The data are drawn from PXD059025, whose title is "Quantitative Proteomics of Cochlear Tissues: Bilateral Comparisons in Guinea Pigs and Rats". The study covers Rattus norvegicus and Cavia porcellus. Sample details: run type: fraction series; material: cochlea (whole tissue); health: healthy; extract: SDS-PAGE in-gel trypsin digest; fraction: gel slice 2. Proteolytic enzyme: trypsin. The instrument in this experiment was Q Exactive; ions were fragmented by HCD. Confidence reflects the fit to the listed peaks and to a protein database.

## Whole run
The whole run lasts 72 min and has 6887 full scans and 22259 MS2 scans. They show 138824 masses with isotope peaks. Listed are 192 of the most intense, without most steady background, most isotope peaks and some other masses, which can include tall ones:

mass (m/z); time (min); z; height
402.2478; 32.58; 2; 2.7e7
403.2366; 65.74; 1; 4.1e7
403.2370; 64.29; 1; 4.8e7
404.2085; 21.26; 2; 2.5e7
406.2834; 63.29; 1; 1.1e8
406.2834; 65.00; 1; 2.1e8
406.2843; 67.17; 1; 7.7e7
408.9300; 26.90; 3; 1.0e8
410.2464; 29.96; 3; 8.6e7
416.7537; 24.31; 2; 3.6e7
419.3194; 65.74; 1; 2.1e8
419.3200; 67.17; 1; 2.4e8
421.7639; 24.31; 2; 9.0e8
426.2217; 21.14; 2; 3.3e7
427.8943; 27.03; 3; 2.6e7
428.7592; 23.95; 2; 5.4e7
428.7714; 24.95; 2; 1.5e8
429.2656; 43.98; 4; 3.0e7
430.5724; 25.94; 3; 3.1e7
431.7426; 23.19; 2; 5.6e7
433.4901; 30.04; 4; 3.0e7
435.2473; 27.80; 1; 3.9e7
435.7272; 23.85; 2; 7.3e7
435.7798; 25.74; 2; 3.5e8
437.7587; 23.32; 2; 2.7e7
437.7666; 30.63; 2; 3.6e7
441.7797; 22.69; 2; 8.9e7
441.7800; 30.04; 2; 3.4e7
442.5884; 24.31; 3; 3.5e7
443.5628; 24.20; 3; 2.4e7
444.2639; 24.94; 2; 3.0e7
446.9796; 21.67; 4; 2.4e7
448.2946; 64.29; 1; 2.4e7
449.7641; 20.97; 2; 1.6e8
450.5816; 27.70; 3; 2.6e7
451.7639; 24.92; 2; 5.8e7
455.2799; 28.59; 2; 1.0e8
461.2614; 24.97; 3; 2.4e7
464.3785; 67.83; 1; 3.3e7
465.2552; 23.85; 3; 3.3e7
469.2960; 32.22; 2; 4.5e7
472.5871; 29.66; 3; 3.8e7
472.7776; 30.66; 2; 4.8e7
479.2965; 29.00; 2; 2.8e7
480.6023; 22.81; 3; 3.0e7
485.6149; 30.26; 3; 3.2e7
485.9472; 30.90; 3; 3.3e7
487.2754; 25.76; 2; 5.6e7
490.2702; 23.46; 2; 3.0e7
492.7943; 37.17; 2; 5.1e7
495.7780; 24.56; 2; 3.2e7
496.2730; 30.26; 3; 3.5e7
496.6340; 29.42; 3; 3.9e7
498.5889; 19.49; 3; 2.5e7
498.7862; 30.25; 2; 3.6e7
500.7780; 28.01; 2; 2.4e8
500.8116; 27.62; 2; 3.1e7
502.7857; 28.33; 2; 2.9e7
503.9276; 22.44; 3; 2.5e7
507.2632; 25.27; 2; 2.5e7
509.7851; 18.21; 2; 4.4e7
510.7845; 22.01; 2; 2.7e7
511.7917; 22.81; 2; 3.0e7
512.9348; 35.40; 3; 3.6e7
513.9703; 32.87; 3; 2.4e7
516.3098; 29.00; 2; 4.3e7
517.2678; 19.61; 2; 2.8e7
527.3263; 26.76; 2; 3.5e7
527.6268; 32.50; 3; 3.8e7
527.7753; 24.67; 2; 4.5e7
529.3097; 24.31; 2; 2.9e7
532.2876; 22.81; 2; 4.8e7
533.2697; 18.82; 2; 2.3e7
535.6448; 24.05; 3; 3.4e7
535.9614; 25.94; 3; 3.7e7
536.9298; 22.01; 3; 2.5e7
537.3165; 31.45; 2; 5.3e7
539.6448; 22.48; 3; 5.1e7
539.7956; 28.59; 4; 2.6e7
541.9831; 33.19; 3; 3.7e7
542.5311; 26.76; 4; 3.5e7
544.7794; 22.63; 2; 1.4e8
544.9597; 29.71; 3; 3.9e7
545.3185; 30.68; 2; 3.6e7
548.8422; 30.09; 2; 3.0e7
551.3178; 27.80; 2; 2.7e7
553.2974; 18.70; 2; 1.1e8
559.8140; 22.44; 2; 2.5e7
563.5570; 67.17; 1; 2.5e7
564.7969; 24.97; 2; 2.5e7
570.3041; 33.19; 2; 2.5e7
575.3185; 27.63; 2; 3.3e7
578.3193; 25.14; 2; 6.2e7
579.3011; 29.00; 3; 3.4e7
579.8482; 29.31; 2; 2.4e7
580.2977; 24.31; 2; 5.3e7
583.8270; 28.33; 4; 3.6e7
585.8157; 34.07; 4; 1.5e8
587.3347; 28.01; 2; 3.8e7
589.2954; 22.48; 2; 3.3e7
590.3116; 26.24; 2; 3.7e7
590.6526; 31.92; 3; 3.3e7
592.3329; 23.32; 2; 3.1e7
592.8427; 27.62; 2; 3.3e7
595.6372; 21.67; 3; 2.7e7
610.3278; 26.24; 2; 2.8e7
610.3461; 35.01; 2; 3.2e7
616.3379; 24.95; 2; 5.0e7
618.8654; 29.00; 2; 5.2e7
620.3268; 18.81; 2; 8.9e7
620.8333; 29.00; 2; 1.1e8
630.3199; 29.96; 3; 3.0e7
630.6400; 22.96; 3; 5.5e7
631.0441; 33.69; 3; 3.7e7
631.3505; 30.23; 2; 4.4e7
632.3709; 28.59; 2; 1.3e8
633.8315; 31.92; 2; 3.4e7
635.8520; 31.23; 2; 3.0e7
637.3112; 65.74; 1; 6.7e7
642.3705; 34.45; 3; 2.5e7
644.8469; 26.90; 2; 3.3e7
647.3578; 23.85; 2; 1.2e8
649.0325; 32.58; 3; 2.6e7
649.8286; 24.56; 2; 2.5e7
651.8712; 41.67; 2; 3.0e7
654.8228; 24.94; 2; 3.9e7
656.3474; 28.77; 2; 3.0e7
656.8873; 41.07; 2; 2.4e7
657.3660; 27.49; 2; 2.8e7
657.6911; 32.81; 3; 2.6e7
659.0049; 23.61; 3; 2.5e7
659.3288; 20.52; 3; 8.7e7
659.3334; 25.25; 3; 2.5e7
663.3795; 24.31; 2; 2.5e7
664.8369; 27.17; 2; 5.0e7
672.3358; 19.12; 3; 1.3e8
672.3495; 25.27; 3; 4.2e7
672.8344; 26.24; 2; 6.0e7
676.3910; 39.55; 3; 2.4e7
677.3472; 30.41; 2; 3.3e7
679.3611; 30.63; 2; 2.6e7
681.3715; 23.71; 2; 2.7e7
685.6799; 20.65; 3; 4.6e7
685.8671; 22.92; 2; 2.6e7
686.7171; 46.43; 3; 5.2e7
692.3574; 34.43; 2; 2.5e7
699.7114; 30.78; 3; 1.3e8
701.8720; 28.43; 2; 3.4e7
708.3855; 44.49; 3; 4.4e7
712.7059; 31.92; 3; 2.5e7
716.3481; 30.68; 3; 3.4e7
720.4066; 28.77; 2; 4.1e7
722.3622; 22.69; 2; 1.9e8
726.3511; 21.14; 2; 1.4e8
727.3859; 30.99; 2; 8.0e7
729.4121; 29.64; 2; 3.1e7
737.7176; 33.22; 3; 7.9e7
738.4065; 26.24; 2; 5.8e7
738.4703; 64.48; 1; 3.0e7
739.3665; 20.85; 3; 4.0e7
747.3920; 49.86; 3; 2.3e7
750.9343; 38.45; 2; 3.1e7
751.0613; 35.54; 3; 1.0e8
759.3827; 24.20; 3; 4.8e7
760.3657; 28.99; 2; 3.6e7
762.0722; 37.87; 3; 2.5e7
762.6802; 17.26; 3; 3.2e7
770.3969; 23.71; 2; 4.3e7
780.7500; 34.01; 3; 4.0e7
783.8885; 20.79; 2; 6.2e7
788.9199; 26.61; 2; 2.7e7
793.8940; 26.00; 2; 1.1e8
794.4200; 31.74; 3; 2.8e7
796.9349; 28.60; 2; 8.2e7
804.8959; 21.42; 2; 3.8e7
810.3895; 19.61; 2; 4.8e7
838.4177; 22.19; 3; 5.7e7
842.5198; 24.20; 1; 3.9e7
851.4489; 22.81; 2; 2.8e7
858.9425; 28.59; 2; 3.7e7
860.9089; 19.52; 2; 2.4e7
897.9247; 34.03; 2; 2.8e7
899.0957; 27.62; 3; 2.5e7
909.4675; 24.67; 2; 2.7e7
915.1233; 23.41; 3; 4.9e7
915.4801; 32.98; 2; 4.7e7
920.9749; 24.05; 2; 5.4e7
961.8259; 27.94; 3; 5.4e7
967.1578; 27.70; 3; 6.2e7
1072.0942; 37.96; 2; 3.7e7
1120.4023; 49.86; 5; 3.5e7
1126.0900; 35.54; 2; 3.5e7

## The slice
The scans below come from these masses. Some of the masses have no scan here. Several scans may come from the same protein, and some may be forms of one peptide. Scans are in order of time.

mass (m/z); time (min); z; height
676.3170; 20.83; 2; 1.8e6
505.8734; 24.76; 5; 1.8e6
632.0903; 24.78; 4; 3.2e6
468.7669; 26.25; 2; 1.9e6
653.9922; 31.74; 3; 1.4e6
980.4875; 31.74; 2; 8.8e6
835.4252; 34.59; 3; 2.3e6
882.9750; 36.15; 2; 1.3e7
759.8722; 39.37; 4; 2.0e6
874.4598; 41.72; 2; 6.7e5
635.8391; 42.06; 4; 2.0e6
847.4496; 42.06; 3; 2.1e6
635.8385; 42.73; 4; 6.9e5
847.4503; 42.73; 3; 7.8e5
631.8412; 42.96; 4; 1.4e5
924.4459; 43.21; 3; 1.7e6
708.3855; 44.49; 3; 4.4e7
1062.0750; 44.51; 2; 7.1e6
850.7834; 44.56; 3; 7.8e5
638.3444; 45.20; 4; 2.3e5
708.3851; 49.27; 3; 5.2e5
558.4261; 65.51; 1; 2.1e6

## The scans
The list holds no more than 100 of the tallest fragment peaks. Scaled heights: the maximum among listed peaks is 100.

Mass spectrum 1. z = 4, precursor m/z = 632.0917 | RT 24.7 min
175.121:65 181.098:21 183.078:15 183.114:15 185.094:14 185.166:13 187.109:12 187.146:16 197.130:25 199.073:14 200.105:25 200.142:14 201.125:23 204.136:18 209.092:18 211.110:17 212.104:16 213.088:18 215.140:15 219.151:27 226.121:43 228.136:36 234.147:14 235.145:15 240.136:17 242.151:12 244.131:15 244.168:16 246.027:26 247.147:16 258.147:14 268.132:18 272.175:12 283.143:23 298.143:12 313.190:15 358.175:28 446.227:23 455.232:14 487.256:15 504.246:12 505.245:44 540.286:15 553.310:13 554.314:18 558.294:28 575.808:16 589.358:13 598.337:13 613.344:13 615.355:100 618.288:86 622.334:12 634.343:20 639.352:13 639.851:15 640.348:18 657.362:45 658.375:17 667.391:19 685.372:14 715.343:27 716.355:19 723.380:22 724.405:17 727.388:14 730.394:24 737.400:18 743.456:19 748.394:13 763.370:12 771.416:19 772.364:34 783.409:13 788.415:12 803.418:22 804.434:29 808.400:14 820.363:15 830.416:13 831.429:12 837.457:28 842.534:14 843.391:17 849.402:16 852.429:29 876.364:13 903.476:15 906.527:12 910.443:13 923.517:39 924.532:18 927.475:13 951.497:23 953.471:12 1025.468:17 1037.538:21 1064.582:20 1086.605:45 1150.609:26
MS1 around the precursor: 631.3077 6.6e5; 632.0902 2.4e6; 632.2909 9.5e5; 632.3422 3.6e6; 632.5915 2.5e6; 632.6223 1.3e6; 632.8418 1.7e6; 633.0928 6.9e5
Top candidate: NKESVVFVQTDKPM[+15.9949]YKPGQSVK
Estimated confidence: good, 90%
Lower-ranked matches: none
Protein: Alpha-1-inhibitor 3 (A1i3, P14046) (or a close relative)
Annotation:
  226.121 b(2)-NH3
  540.286 b(5)-H2O
  558.294 b(5)
  575.808 y(10) 2+
  598.337 y(6)-NH3
  615.355 y(6)
  639.352 b(6)-H2O
  639.851 y(11) 2+
  640.348 b(6)-NH3
  657.362 b(6)
  743.456 y(7)
  803.418 y(14)-NH3 2+
  804.434 b(7)
  906.527 y(8)
  1086.605 y(10)-CH4SO
  1150.609 y(10)

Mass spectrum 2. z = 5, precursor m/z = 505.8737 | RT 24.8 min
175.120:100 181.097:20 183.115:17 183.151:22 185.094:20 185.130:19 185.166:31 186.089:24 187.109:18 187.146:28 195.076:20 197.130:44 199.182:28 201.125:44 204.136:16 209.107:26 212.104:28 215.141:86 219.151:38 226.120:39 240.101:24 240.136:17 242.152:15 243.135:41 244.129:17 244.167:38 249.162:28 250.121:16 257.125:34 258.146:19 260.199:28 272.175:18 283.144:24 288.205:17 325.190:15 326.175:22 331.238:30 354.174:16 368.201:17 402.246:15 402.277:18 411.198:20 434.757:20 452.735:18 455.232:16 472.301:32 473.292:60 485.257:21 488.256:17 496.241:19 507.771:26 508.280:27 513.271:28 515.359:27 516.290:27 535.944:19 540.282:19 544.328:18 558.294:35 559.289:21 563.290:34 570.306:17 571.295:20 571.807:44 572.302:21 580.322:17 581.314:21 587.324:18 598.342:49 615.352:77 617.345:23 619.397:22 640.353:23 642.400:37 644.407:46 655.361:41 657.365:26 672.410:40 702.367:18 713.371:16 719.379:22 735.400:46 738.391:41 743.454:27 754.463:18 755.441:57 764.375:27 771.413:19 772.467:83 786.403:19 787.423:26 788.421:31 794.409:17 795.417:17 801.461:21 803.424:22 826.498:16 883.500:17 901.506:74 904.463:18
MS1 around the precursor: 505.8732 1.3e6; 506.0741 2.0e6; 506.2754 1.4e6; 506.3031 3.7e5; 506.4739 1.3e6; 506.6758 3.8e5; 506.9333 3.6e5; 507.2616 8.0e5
The same neutral mass as scan 1, at another charge and at about the same time. The peaks in common include scan 1's b(5), b(6), y(6) and y(7).
Top candidate: NKESVVFVQTDKPM[+15.9949]YKPGQSVK
Estimated confidence: tentative, 60%
Lower-ranked matches: other (tentative, 40%)
Protein: Alpha-1-inhibitor 3 (A1i3, P14046) (or a close relative), if the peptide is right
Annotation:
  226.120 b(2)-NH3
  354.174 b(3)-H2O
  507.771 b(9)-NH3 2+
  516.290 b(9) 2+
  540.282 b(5)-H2O
  558.294 b(5)
  615.352 y(6)
  657.365 b(6)
  743.454 y(7)
  787.423 b(7)-NH3
  803.424 y(14)-NH3 2+

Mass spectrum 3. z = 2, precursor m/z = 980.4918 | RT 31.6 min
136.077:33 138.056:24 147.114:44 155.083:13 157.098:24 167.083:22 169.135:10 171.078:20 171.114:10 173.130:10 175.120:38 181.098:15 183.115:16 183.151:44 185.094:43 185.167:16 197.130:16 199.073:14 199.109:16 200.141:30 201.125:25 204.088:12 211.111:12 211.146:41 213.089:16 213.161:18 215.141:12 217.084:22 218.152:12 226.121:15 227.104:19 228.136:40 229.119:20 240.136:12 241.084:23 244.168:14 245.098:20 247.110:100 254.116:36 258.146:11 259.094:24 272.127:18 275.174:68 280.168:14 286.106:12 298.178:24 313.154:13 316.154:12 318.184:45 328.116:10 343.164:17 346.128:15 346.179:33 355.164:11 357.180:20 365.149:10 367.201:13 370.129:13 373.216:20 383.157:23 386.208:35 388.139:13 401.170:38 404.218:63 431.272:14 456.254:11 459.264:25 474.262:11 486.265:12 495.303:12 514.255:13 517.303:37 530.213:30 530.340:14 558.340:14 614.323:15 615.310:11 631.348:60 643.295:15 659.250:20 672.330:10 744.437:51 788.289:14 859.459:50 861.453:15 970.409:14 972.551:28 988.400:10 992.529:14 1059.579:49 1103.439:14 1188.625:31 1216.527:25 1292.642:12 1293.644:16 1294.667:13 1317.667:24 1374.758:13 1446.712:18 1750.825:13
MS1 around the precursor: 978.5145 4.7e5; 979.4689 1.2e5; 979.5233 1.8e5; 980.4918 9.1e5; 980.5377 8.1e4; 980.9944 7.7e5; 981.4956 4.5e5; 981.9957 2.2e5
Top candidate: LPSSEEEESLDINIEGAK
Estimated confidence: firm, 99%
Lower-ranked matches: none
Protein: Alpha-1-inhibitor 3 (A1i3, P14046) (or a close relative)
Annotation:
  147.114 y(1)
  183.151 a(2)
  200.141 y(2)-H2O
  201.125 y(2)-NH3
  211.146 b(2)
  218.152 y(2)
  254.116 internal PSS-H2O
  258.146 y(3)-NH3
  272.127 internal PSS
  275.174 y(3)
  280.168 b(3)-H2O
  298.178 b(3)
  316.154 internal SLD
  328.116 internal SEE-H2O
  343.164 internal DIN
  346.128 internal SEE
  357.180 internal NIE
  367.201 b(4)-H2O
  370.129 internal EEE-H2O
  386.208 y(4)-H2O
  388.139 internal EEE
  401.170 internal PSSE
  404.218 y(4)
  514.255 b(5)
  517.303 y(5)
  530.213 internal PSSEE
  614.323 y(6)-NH3
  631.348 y(6)
  643.295 b(6)
  744.437 y(7)
  859.459 y(8)
  970.409 b(9)-H2O
  972.551 y(9)
  1059.579 y(10)
  1188.625 y(11)
  1216.527 b(11)
  1317.667 y(12)
  1446.712 y(13)

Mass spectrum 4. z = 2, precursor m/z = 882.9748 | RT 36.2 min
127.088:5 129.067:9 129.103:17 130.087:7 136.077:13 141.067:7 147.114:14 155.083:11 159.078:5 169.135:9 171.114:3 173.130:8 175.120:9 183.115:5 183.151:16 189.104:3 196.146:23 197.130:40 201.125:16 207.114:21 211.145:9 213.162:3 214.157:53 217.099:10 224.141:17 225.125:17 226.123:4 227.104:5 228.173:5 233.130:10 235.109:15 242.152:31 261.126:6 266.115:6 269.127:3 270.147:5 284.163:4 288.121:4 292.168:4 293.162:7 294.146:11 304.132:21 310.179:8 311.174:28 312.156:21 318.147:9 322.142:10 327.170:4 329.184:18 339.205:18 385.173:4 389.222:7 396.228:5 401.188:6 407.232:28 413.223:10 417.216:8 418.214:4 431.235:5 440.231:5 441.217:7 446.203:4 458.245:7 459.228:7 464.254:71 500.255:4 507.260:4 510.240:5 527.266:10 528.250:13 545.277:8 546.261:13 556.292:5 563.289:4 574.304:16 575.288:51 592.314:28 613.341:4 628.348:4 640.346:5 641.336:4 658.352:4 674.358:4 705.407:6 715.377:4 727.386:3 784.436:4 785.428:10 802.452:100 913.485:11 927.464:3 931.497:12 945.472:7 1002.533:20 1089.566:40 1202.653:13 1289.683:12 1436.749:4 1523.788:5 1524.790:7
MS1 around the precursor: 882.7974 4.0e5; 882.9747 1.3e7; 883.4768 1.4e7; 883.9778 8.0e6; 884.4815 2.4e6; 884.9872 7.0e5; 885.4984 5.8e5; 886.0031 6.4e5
Top candidate: QLSFSLSAEPIQGPYK
Estimated confidence: firm, 99%
Lower-ranked matches: none
Protein: Alpha-1-inhibitor 3 (A1i3, P14046) (or a close relative)
Annotation:
  127.088 internal GP-CO
  129.103 y(1)-H2O
  130.087 y(1)-NH3
  136.077 immonium Y
  141.067 internal SA-H2O
  147.114 y(1)
  155.083 internal GP
  159.078 internal SA
  173.130 internal LS-CO
  183.115 internal LS-H2O
  183.151 internal PI-CO
  201.125 internal LS
  207.114 internal SF-CO
  211.145 internal PI
  214.157 a(2)
  217.099 internal SF-H2O
  224.141 b(2)-H2O
  225.125 b(2)-NH3
  227.104 internal EP
  233.130 internal PY-CO
  235.109 internal SF
  242.152 b(2)
  261.126 internal PY
  288.121 internal SAE
  292.168 y(2)-H2O
  304.132 internal SFS-H2O
  310.179 y(2)
  311.174 b(3)-H2O
  312.156 b(3)-NH3
  318.147 internal GPY
  322.142 internal SFS
  329.184 b(3)
  339.205 internal PIQ
  385.173 internal SAEP
  389.222 y(3)-H2O
  396.228 internal PIQG
  407.232 y(3)
  458.245 b(4)-H2O
  459.228 b(4)-NH3
  464.254 y(4)
  546.261 b(5)-NH3
  563.289 b(5)
  575.288 y(5)-NH3
  592.314 y(5)
  785.428 y(7)-NH3
  802.452 y(7)
  913.485 y(8)-H2O
  931.497 y(8)
  945.472 b(9)-H2O
  1002.533 y(9)
  1089.566 y(10)
  1202.653 y(11)
  1289.683 y(12)
  1436.749 y(13)
  1523.788 y(14)
  1524.790 y(14) 13C

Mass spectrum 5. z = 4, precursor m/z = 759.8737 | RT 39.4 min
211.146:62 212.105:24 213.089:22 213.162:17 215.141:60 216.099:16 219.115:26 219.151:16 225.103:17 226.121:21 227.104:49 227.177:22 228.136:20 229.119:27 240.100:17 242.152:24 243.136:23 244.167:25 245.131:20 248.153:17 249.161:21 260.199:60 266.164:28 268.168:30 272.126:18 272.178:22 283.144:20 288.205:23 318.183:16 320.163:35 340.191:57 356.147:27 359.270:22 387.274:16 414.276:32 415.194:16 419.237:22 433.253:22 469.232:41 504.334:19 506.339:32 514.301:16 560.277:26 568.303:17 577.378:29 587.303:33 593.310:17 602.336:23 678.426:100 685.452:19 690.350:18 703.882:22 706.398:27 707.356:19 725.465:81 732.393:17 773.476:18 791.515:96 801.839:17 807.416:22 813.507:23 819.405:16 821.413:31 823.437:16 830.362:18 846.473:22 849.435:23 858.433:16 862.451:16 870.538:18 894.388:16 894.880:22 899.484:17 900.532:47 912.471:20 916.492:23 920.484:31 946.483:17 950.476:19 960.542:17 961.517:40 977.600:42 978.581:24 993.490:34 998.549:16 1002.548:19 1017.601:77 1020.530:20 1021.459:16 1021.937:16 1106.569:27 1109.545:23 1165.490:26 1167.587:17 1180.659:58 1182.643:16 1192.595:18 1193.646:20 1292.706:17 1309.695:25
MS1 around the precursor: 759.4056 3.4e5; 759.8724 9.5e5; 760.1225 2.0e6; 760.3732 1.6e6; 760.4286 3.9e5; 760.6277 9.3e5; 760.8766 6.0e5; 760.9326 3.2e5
Top candidate: HKDGSYSAFGDHDGKGQGNTWLTAFVLK
Estimated confidence: good, 85%
Lower-ranked matches: other (speculative, 15%)
Protein: a variant or close relative of Alpha-1-inhibitor 3 (A1i3, P14046)
Annotation:
  248.153 b(2)-H2O
  260.199 y(2)
  266.164 b(2)
  318.183 internal AFV
  320.163 internal TAF
  359.270 y(3)
  506.339 y(4)
  577.378 y(5)
  678.426 y(6)
  791.515 y(7)
  801.839 b(15) 2+
  830.362 b(16) 2+
  894.388 b(17) 2+
  960.542 y(8)-NH3
  977.600 y(8)
  1021.459 b(20)-H2O 2+
  1021.937 b(20)-NH3 2+
  1165.490 b(11)

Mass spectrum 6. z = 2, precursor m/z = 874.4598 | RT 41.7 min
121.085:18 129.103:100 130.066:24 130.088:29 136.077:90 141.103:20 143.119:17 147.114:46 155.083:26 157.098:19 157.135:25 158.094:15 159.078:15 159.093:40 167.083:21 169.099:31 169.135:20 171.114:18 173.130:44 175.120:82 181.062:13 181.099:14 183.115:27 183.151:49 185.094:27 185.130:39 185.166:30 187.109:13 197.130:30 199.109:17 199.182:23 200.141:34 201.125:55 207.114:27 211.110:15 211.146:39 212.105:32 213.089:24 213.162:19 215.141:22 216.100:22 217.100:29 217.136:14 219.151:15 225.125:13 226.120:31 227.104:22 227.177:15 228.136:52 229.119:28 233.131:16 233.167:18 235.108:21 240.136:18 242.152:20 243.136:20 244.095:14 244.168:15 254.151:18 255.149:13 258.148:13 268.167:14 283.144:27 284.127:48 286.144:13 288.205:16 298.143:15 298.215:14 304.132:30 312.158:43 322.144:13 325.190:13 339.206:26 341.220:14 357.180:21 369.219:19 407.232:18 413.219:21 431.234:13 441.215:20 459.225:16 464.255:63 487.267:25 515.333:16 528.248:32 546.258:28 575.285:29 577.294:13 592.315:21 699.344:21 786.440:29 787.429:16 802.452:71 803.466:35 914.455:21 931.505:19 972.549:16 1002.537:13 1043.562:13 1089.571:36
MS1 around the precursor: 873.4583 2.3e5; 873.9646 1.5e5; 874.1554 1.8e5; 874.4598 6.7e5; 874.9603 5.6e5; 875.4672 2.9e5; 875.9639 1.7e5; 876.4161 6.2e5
Against scan 4, this peptide measures about 17.03 Da lighter. Shared peaks include scan 4's y(1), y(3), y(4), y(5), y(7), y(8), y(9) and y(10). Shifted by that mass: scan 4's b(2) to 225.125, b(3) to 312.158, b(5) to 546.258.
Top candidate: [-17.0265]-QLSFSLSAEPIQGPYK
Estimated confidence: firm, 99%
Lower-ranked matches: none
Protein: Alpha-1-inhibitor 3 (A1i3, P14046) (or a close relative)
Annotation:
  129.103 y(1)-H2O
  130.088 y(1)-NH3
  136.077 immonium Y
  147.114 y(1)
  197.130 a(2)
  207.114 b(2)-H2O
  225.125 b(2)
  283.144 internal QGP
  298.143 internal AEP
  304.132 internal SFS-H2O
  312.158 b(3)
  322.144 internal SFS
  339.206 internal PIQ
  407.232 y(3)
  431.234 a(4)
  441.215 b(4)-H2O
  459.225 b(4)
  464.255 y(4)
  528.248 b(5)-H2O
  546.258 b(5)
  575.285 y(5)-NH3
  592.315 y(5)
  802.452 y(7)
  931.505 y(8)
  1002.537 y(9)
  1089.571 y(10)

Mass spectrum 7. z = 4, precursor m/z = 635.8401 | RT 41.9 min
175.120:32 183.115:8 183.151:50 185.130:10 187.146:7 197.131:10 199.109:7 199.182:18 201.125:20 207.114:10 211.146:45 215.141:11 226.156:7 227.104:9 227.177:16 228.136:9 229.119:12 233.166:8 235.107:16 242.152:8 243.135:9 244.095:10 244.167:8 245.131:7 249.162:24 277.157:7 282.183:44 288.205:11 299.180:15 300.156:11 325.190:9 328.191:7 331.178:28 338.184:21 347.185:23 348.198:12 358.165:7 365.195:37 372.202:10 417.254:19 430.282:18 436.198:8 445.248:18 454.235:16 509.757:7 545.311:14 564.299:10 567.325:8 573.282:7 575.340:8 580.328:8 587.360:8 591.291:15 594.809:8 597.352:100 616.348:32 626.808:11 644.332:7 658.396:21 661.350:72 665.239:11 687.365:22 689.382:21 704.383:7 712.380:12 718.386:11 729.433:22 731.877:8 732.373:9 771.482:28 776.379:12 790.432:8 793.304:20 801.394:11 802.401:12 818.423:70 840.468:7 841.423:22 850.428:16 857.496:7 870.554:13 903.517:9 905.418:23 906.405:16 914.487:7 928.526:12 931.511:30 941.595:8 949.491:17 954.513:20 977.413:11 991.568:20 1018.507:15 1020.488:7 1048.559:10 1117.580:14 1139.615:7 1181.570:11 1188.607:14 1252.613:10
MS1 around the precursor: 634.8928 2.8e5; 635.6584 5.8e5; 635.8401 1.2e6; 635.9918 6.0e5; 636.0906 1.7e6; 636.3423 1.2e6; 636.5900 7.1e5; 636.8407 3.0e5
Top candidate: NLHPLNELFPLAYIEDPKM[+15.9949]NR
Estimated confidence: firm, 99%
Lower-ranked matches: none
Protein: Alpha-1-inhibitor 3 (A1i3, P14046) (or a close relative)
Annotation:
  175.120 y(1)
  228.136 b(2)
  282.183 internal PLA
  299.180 y(5)-CH4SO 2+
  325.190 internal PLN
  331.178 y(5) 2+
  347.185 b(3)-H2O
  348.198 internal LAY
  358.165 internal IED
  365.195 b(3)
  372.202 y(3)-CH4SO
  436.198 y(3)
  445.248 internal PLAY
  454.235 internal PLNE
  509.757 y(8) 2+
  564.299 y(4)
  575.340 b(5)
  591.291 y(9) 2+
  594.809 y(10)-CH4SO 2+
  597.352 y(5)-CH4SO
  626.808 y(10) 2+
  644.332 y(5)-NH3
  661.350 y(5)
  689.382 b(6)
  712.380 y(6)-CH4SO
  731.877 y(12) 2+
  732.373 y(12) 2+ 13C
  776.379 y(6)
  790.432 a(7)
  801.394 b(7)-NH3
  818.423 b(7)
  841.423 y(7)-CH4SO
  903.517 a(8)
  905.418 y(7)
  914.487 b(8)-NH3
  931.511 b(8)
  954.513 y(8)-CH4SO
  1018.507 y(8)
  1117.580 b(19)-H2O 2+
  1181.570 y(9)
  1188.607 y(10)-CH4SO
  1252.613 y(10)

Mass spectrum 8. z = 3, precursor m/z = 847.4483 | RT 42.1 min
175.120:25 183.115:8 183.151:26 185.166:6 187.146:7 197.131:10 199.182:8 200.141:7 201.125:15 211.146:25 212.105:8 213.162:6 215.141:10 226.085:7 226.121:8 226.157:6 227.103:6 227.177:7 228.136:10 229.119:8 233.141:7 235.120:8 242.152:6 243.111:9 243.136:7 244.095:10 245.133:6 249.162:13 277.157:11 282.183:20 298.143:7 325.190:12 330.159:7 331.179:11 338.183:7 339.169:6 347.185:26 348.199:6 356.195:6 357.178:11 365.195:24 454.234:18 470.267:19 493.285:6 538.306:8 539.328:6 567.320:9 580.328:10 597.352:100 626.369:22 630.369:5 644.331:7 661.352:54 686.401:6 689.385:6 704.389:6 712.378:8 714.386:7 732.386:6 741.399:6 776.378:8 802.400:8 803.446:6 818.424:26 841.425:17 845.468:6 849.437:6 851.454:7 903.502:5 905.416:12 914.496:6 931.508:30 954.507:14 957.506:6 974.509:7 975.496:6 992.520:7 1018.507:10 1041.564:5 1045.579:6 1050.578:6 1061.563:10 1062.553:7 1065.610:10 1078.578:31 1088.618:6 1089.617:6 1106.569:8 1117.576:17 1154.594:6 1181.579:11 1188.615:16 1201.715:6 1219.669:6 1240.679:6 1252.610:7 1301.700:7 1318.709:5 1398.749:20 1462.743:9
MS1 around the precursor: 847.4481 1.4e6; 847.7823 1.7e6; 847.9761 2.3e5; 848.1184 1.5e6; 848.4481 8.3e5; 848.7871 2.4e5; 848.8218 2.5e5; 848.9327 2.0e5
Same neutral mass as scan 7, in a different charge state and at about the same time. The peaks in common include scan 7's y(1), y(5), y(5) 2+, y(6), y(7), y(8), y(9) and y(10).
Top candidate: NLHPLNELFPLAYIEDPKM[+15.9949]NR
Estimated confidence: firm, 99%
Lower-ranked matches: none
Protein: Alpha-1-inhibitor 3 (A1i3, P14046) (or a close relative)
Annotation:
  175.120 y(1)
  200.141 a(2)
  228.136 b(2)
  282.183 internal PLA
  325.190 internal PLN
  331.179 y(5) 2+
  339.169 internal LNE-H2O
  347.185 b(3)-H2O
  357.178 internal LNE
  365.195 b(3)
  454.234 internal PLNE
  470.267 internal LNEL
  567.320 internal PLNEL
  597.352 y(5)-CH4SO
  661.352 y(5)
  689.385 b(6)
  712.378 y(6)-CH4SO
  714.386 internal PLNELF
  776.378 y(6)
  818.424 b(7)
  841.425 y(7)-CH4SO
  905.416 y(7)
  931.508 b(8)
  954.507 y(8)-CH4SO
  1018.507 y(8)
  1050.578 a(9)
  1078.578 b(9)
  1117.576 b(19)-H2O 2+
  1181.579 y(9)
  1188.615 y(10)-CH4SO
  1252.610 y(10)
  1301.700 y(11)-CH4SO
  1398.749 y(12)-CH4SO
  1462.743 y(12)

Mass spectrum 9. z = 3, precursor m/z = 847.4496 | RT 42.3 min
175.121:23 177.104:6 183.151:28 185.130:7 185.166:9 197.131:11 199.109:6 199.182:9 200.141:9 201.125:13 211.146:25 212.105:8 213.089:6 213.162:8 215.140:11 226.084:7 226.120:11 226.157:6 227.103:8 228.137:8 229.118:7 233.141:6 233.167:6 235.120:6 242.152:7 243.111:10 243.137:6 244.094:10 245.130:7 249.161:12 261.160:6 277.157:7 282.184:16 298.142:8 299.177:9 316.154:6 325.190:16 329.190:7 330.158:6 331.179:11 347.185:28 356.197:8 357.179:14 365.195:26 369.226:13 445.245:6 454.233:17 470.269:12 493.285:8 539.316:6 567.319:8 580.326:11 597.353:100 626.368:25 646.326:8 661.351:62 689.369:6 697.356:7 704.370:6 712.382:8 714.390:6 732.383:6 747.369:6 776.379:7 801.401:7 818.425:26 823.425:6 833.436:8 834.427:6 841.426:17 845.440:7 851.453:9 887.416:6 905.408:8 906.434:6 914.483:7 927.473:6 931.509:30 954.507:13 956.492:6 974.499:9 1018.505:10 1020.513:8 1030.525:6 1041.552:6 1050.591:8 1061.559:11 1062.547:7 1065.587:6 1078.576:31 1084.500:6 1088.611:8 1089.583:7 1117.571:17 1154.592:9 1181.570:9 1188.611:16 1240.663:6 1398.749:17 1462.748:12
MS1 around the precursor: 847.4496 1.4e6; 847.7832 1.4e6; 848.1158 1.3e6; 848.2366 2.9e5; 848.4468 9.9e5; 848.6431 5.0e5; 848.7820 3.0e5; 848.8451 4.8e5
The same precursor as scan 8 and at about the same time. Recurring here: scan 8's b(9), y(1), y(5), y(5) 2+, y(6), y(8), y(9) and y(12).
Top candidate: NLHPLNELFPLAYIEDPKM[+15.9949]NR
Estimated confidence: firm, 99%
Lower-ranked matches: none
Protein: Alpha-1-inhibitor 3 (A1i3, P14046) (or a close relative)
Annotation:
  175.121 y(1)
  200.141 a(2)
  228.137 b(2)
  282.184 internal PLA
  299.177 y(5)-CH4SO 2+
  325.190 internal PLN
  331.179 y(5) 2+
  347.185 b(3)-H2O
  357.179 internal LNE
  365.195 b(3)
  445.245 internal PLAY
  454.233 internal PLNE
  567.319 internal PLNEL
  597.353 y(5)-CH4SO
  661.351 y(5)
  712.382 y(6)-CH4SO
  714.390 internal PLNELF
  776.379 y(6)
  801.401 b(7)-NH3
  818.425 b(7)
  841.426 y(7)-CH4SO
  887.416 y(7)-H2O
  914.483 b(8)-NH3
  931.509 b(8)
  954.507 y(8)-CH4SO
  974.499 y(16)-H2O 2+
  1018.505 y(8)
  1061.559 b(9)-NH3
  1078.576 b(9)
  1117.571 b(19)-H2O 2+
  1181.570 y(9)
  1188.611 y(10)-CH4SO
  1398.749 y(12)-CH4SO
  1462.748 y(12)

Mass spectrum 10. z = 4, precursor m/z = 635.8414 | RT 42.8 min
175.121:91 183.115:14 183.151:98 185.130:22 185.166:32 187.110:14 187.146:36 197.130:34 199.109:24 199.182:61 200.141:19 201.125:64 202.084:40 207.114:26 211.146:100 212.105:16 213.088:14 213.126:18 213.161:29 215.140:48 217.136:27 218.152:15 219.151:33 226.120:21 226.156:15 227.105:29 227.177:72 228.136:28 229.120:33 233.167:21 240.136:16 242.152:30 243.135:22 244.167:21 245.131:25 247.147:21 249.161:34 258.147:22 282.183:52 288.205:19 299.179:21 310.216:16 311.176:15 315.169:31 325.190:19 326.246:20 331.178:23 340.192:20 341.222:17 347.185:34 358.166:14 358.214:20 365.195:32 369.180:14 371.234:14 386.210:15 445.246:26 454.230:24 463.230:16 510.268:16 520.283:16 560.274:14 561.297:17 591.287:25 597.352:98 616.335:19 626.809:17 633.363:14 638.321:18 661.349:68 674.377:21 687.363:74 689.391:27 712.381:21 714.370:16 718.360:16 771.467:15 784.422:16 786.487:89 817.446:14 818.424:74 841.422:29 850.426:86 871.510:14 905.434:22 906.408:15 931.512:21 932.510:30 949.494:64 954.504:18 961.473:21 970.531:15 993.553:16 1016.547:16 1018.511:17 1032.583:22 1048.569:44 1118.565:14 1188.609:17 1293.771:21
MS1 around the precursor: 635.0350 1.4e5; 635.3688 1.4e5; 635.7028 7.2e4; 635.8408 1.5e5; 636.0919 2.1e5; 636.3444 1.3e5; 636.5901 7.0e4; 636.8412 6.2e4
The same precursor as scan 7. Recurring here: scan 7's b(8), y(1), y(5), y(5) 2+, y(7), y(8), y(9) 2+ and y(10) 2+.
Top candidate: NLHPLNELFPLAYIEDPKM[+15.9949]NR
Estimated confidence: good, 90%
Lower-ranked matches: none
Protein: Alpha-1-inhibitor 3 (A1i3, P14046) (or a close relative)
Annotation:
  175.121 y(1)
  200.141 a(2)
  228.136 b(2)
  299.179 y(5)-CH4SO 2+
  331.178 y(5) 2+
  347.185 b(3)-H2O
  365.195 b(3)
  591.287 y(9) 2+
  597.352 y(5)-CH4SO
  626.809 y(10) 2+
  661.349 y(5)
  712.381 y(6)-CH4SO
  818.424 b(7)
  841.422 y(7)-CH4SO
  905.434 y(7)
  931.512 b(8)
  954.504 y(8)-CH4SO
  1018.511 y(8)
  1188.609 y(10)-CH4SO

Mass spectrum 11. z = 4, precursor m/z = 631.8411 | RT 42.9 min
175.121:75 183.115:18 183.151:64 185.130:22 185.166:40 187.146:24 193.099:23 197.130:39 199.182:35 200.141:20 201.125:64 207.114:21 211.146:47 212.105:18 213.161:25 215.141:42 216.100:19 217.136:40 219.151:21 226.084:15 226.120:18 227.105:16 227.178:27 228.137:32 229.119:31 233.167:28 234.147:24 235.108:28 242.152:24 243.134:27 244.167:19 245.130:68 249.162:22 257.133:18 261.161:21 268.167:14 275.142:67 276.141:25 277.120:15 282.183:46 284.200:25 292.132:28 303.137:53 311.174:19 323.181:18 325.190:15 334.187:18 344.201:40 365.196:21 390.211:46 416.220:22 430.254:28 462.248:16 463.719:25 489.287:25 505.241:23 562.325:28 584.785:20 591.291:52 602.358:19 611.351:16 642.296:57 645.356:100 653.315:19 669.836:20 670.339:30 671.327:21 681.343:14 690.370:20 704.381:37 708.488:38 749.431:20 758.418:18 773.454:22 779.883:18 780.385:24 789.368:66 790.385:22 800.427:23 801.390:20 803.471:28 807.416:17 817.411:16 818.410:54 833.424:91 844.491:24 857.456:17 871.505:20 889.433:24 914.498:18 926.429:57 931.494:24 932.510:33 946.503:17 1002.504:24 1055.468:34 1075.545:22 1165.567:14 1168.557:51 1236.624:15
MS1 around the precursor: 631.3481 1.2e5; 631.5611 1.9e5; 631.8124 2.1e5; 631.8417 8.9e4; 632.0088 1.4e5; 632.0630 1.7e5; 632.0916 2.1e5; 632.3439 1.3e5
Relative to scan 8, the neutral mass is about 15.99 Da lighter. Shared peaks include scan 8's b(2), b(3), b(7), b(8) and y(1). Moved by the same mass, divided by the ion's charge: that scan's y(5) to 645.356, y(5) 2+ to 323.181, y(7) to 889.433, y(8) to 1002.504, y(9) to 1165.567.
Top candidate: NLHPLNELFPLAYIEDPKMNR
Estimated confidence: firm, 99%
Lower-ranked matches: none
Protein: Alpha-1-inhibitor 3 (A1i3, P14046) (or a close relative)
Annotation:
  175.121 y(1)
  200.141 a(2)
  228.137 b(2)
  323.181 y(5) 2+
  365.196 b(3)
  462.248 b(4)
  645.356 y(5)
  801.390 b(7)-NH3
  818.410 b(7)
  889.433 y(7)
  914.498 b(8)-NH3
  931.494 b(8)
  1002.504 y(8)
  1165.567 y(9)
  1236.624 y(10)
Probable second peptide in the scan: FQGPPGSFFGYAVLEHFHDNTR, charge 4, m/z 631.56; its peaks: y(3) 390.211, y(4) 505.241, y(5) 642.296, y(6) 789.368, y(7) 926.429, y(8) 1055.468, y(9) 1168.557

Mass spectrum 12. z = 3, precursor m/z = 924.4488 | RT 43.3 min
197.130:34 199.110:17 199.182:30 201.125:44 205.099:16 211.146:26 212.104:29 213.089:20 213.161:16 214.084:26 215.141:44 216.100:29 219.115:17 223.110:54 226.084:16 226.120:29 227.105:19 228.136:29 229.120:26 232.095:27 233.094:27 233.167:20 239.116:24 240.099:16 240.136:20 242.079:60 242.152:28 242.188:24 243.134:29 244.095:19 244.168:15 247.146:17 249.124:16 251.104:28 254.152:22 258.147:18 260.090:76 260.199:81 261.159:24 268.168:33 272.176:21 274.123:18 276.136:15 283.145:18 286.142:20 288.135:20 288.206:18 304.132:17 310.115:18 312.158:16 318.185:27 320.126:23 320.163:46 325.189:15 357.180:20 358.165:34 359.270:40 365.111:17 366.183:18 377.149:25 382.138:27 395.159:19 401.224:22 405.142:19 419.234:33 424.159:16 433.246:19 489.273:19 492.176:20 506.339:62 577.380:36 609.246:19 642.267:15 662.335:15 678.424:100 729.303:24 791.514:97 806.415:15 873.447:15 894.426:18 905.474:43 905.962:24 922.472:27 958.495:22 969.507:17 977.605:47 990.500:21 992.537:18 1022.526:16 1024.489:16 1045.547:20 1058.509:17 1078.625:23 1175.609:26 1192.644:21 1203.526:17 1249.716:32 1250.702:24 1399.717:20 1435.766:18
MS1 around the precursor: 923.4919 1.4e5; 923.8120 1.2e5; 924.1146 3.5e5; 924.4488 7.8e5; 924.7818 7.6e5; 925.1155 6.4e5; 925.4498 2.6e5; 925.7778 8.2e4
Against scan 5, this peptide measures about 265.14 Da lighter. Recurring here: that scan's y(2), y(3), y(4), y(5), y(6), y(7) and y(8).
Top candidate: DGSYSAFGDHDGKGQGNTWLTAFVLK
Estimated confidence: good, 85%
Lower-ranked matches: other (speculative, 15%)
Protein: a variant or close relative of Alpha-1-inhibitor 3 (A1i3, P14046)
Annotation:
  232.095 a(3)
  242.079 b(3)-H2O
  242.188 y(2)-H2O
  260.090 b(3)
  260.199 y(2)
  276.136 internal AFG
  318.185 internal AFV
  320.126 internal FGD
  320.163 internal TAF
  359.270 y(3)
  395.159 internal GSYS
  401.224 internal TWL
  405.142 b(4)-H2O
  419.234 internal TAFV
  433.246 internal LTAF
  492.176 b(5)-H2O
  506.339 y(4)
  577.380 y(5)
  678.424 y(6)
  791.514 y(7)
  977.605 y(8)
  1022.526 y(19) 2+
  1078.625 y(9)
  1249.716 y(11)

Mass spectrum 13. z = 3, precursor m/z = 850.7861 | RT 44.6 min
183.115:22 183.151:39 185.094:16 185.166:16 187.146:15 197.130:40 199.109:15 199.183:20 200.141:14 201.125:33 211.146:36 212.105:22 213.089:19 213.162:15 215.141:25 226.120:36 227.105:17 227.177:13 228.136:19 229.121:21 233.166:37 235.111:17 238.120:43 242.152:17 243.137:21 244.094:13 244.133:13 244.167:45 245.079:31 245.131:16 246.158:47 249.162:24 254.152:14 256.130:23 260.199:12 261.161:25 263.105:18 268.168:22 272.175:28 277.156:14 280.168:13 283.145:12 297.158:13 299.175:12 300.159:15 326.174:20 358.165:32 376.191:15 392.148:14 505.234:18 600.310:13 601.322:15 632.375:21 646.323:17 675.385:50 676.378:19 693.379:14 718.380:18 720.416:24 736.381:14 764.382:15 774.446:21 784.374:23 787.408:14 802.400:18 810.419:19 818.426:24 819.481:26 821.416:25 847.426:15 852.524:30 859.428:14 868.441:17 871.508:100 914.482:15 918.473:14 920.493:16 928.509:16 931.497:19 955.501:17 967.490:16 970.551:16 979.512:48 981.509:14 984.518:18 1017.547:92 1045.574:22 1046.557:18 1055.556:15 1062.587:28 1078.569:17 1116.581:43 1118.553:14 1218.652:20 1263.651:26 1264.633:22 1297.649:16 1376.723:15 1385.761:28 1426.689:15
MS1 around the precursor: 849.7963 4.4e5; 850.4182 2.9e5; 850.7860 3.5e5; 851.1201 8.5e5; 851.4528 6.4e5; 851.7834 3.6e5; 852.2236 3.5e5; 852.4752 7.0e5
Top candidate: LFDELVVDKDLFHC[+57.0215]VSFTIPR
Estimated confidence: firm, 99%
Lower-ranked matches: none
Protein: Alpha-1-inhibitor 3 (A1i3, P14046)
Annotation:
  233.166 a(2)
  261.161 b(2)
  272.175 y(2)
  376.191 b(3)
  505.234 b(4)
  600.310 b(5)-H2O
  720.416 y(6)
  810.419 y(13) 2+
  819.481 y(7)
  859.428 y(14)-NH3 2+
  931.497 b(8)
  979.512 y(8)
  1116.581 y(9)
  1263.651 y(10)
  1376.723 y(11)

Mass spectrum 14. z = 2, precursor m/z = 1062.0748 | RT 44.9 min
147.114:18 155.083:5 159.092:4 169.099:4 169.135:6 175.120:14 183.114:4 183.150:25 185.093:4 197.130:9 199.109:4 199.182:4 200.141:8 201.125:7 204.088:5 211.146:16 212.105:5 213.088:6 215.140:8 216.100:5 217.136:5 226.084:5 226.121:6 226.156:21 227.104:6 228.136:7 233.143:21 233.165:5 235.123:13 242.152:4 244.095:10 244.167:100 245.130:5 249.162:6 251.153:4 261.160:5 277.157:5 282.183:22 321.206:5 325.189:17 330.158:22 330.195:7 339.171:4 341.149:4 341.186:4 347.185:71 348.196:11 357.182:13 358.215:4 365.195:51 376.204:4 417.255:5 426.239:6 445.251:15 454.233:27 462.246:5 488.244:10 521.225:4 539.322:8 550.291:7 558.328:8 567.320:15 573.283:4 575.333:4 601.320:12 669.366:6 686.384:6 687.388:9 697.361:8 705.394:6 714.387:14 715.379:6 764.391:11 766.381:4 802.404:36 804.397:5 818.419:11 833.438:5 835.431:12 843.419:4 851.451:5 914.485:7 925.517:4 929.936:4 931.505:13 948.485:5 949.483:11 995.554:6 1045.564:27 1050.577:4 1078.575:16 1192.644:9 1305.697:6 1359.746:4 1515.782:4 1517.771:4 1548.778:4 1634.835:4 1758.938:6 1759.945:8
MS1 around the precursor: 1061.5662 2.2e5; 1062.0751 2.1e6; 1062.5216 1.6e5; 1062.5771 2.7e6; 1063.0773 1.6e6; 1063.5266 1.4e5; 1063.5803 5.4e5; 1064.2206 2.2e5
Compared with scan 11, this peptide measures about 401.20 Da lighter. Shared peaks include that scan's b(2), b(3), b(4), b(7) and b(8). Moved by the same mass: that scan's y(7) to 488.244 (y(4) here), y(10) to 835.431 (y(7) here).
Top candidate: NLHPLNELFPLAYIEDPK
Estimated confidence: firm, 99%
Lower-ranked matches: none
Protein: Alpha-1-inhibitor 3 (A1i3, P14046) (or a close relative)
Annotation:
  147.114 y(1)
  183.150 internal PL-CO
  185.093 internal DP-CO
  200.141 a(2)
  211.146 internal PL
  213.088 internal DP
  216.100 internal NE-CO
  217.136 internal FP-CO
  226.084 internal NE-H2O
  226.156 y(2)-H2O
  228.136 b(2)
  233.165 internal LF-CO
  244.095 internal NE
  244.167 y(2)
  245.130 internal FP
  249.162 internal YI-CO
  251.153 internal LH
  261.160 internal LF
  277.157 internal YI
  282.183 internal PLA
  325.189 internal PLN
  339.171 internal LNE-H2O
  341.186 y(3)-H2O
  347.185 b(3)-H2O
  348.196 internal LAY
  357.182 internal LNE
  358.215 internal LFP
  365.195 b(3)
  445.251 internal PLAY
  454.233 internal PLNE
  462.246 b(4)
  488.244 y(4)
  521.225 internal YIED
  558.328 internal PLAYI
  567.320 internal PLNEL
  575.333 b(5)
  601.320 y(5)
  714.387 internal PLNELF
  764.391 y(6)
  766.381 y(13)-NH3 2+
  818.419 b(7)
  835.431 y(7)
  914.485 b(8)-NH3
  931.505 b(8)
  1045.564 y(9)
  1050.577 a(9)
  1078.575 b(9)
  1192.644 y(10)
  1359.746 b(12)
  1758.938 y(15)
  1759.945 y(15) 13C

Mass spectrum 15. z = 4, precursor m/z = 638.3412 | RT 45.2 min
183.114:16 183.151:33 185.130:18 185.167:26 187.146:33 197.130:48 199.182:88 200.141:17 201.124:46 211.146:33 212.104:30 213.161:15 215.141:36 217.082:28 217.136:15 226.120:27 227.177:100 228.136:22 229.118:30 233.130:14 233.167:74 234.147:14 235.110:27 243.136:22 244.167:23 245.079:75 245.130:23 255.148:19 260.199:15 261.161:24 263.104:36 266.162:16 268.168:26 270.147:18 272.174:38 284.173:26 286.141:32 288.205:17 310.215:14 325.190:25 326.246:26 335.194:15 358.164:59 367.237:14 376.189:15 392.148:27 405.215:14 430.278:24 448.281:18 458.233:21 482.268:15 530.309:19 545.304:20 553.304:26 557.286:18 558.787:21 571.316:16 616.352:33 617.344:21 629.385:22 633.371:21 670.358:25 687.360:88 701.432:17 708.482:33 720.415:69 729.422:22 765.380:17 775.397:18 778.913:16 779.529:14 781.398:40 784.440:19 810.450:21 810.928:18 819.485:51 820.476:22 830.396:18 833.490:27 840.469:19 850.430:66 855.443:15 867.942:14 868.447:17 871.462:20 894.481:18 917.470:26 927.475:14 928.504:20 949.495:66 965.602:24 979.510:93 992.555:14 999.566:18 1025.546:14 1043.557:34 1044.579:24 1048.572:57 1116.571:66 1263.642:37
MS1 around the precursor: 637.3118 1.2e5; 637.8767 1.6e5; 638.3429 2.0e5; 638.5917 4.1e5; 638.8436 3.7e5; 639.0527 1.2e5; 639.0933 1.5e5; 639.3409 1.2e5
Same neutral mass as scan 13, at another charge. Shared peaks include that scan's b(2), b(3), y(2), y(6), y(7), y(8), y(9) and y(10).
Top candidate: LFDELVVDKDLFHC[+57.0215]VSFTIPR
Estimated confidence: firm, 99%
Lower-ranked matches: none
Protein: Alpha-1-inhibitor 3 (A1i3, P14046)
Annotation:
  233.167 a(2)
  255.148 y(2)-NH3
  261.161 b(2)
  272.174 y(2)
  358.164 internal DEL
  376.189 b(3)
  392.148 internal FDE
  558.787 y(9) 2+
  616.352 y(5)-NH3
  633.371 y(5)
  720.415 y(6)
  819.485 y(7)
  867.942 y(14) 2+
  868.447 y(14) 2+ 13C
  917.470 y(15) 2+
  979.510 y(8)
  1116.571 y(9)
  1263.642 y(10)

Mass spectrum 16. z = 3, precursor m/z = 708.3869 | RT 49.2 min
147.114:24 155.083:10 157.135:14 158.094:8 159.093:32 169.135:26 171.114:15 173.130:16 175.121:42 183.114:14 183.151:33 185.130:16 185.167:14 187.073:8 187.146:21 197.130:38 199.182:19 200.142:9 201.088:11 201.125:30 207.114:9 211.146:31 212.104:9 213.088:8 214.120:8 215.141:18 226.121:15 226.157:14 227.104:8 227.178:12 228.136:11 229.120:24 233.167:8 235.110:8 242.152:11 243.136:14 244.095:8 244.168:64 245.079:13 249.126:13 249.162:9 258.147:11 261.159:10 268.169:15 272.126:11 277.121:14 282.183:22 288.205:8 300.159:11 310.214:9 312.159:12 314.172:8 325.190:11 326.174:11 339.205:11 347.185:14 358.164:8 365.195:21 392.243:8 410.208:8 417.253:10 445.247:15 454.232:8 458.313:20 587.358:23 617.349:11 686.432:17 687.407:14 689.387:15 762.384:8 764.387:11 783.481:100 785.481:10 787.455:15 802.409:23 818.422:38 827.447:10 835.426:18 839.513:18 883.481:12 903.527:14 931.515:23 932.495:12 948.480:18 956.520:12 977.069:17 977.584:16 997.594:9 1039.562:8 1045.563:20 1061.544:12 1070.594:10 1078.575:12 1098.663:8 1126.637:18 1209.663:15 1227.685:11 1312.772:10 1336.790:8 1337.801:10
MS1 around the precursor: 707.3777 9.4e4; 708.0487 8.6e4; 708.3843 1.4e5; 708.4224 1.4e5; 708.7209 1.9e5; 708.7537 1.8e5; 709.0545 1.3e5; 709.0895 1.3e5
Same neutral mass as scan 14, at another charge, but 4 min later. The peaks in common include that scan's b(3), b(7), b(9), y(1), y(2), y(6), y(7) and y(9).
Top candidate: NLHPLNELFPLAYIEDPK
Estimated confidence: firm, 99%
Lower-ranked matches: none
Protein: Alpha-1-inhibitor 3 (A1i3, P14046) (or a close relative)
Annotation:
  147.114 y(1)
  200.142 a(2)
  226.157 y(2)-H2O
  228.136 b(2)
  244.168 y(2)
  347.185 b(3)-H2O
  365.195 b(3)
  764.387 y(6)
  818.422 b(7)
  835.426 y(7)
  1045.563 y(9)
  1061.544 b(9)-NH3
  1078.575 b(9)
Probable second peptide in the scan: GIFEALRPLETLPVEGLIR, charge 3, m/z 708.42; its peaks: b(2) 171.114, y(1) 175.121, y(2) 288.205, y(4) 458.313, y(5) 587.358, y(7) 783.481, b(7) 787.455, b(9) 997.594, b(10) 1126.637, b(11) 1227.685, y(12) 1336.790

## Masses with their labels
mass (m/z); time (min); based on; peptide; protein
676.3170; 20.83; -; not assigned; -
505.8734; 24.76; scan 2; NKESVVFVQTDKPM[+15.9949]YKPGQSVK (uncertain); A1i3 (or a close relative), if the peptide is right
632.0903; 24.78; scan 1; NKESVVFVQTDKPM[+15.9949]YKPGQSVK; A1i3 (or a close relative)
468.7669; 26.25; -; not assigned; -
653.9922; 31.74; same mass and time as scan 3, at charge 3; LPSSEEEESLDINIEGAK; A1i3 (or a close relative)
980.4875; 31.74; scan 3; LPSSEEEESLDINIEGAK; A1i3 (or a close relative)
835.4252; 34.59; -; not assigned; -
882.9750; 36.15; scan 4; QLSFSLSAEPIQGPYK; A1i3 (or a close relative)
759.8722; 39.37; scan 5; HKDGSYSAFGDHDGKGQGNTWLTAFVLK; a variant or close relative of A1i3
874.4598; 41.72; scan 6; [-17.0265]-QLSFSLSAEPIQGPYK; A1i3 (or a close relative)
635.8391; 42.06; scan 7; NLHPLNELFPLAYIEDPKM[+15.9949]NR; A1i3 (or a close relative)
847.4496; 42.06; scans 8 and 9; NLHPLNELFPLAYIEDPKM[+15.9949]NR; A1i3 (or a close relative)
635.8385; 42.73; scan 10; NLHPLNELFPLAYIEDPKM[+15.9949]NR; A1i3 (or a close relative)
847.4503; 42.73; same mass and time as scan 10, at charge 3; NLHPLNELFPLAYIEDPKM[+15.9949]NR; A1i3 (or a close relative)
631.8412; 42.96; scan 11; NLHPLNELFPLAYIEDPKMNR; A1i3 (or a close relative)
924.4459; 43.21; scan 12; DGSYSAFGDHDGKGQGNTWLTAFVLK; a variant or close relative of A1i3
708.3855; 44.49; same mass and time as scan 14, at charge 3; NLHPLNELFPLAYIEDPK; A1i3 (or a close relative)
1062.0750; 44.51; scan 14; NLHPLNELFPLAYIEDPK; A1i3 (or a close relative)
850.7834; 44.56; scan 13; LFDELVVDKDLFHC[+57.0215]VSFTIPR; A1i3
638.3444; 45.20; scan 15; LFDELVVDKDLFHC[+57.0215]VSFTIPR; A1i3
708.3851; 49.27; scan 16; NLHPLNELFPLAYIEDPK; A1i3 (or a close relative)
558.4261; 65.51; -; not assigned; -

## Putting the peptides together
- Scans 1, 3, 4, 5, 6, 7, 8, 9, 10, 11, 12, 13, 14, 15 and 16: 8 peptides of Alpha-1-inhibitor 3 (A1i3, P14046) or of its close relatives. Scan 2 may belong here too.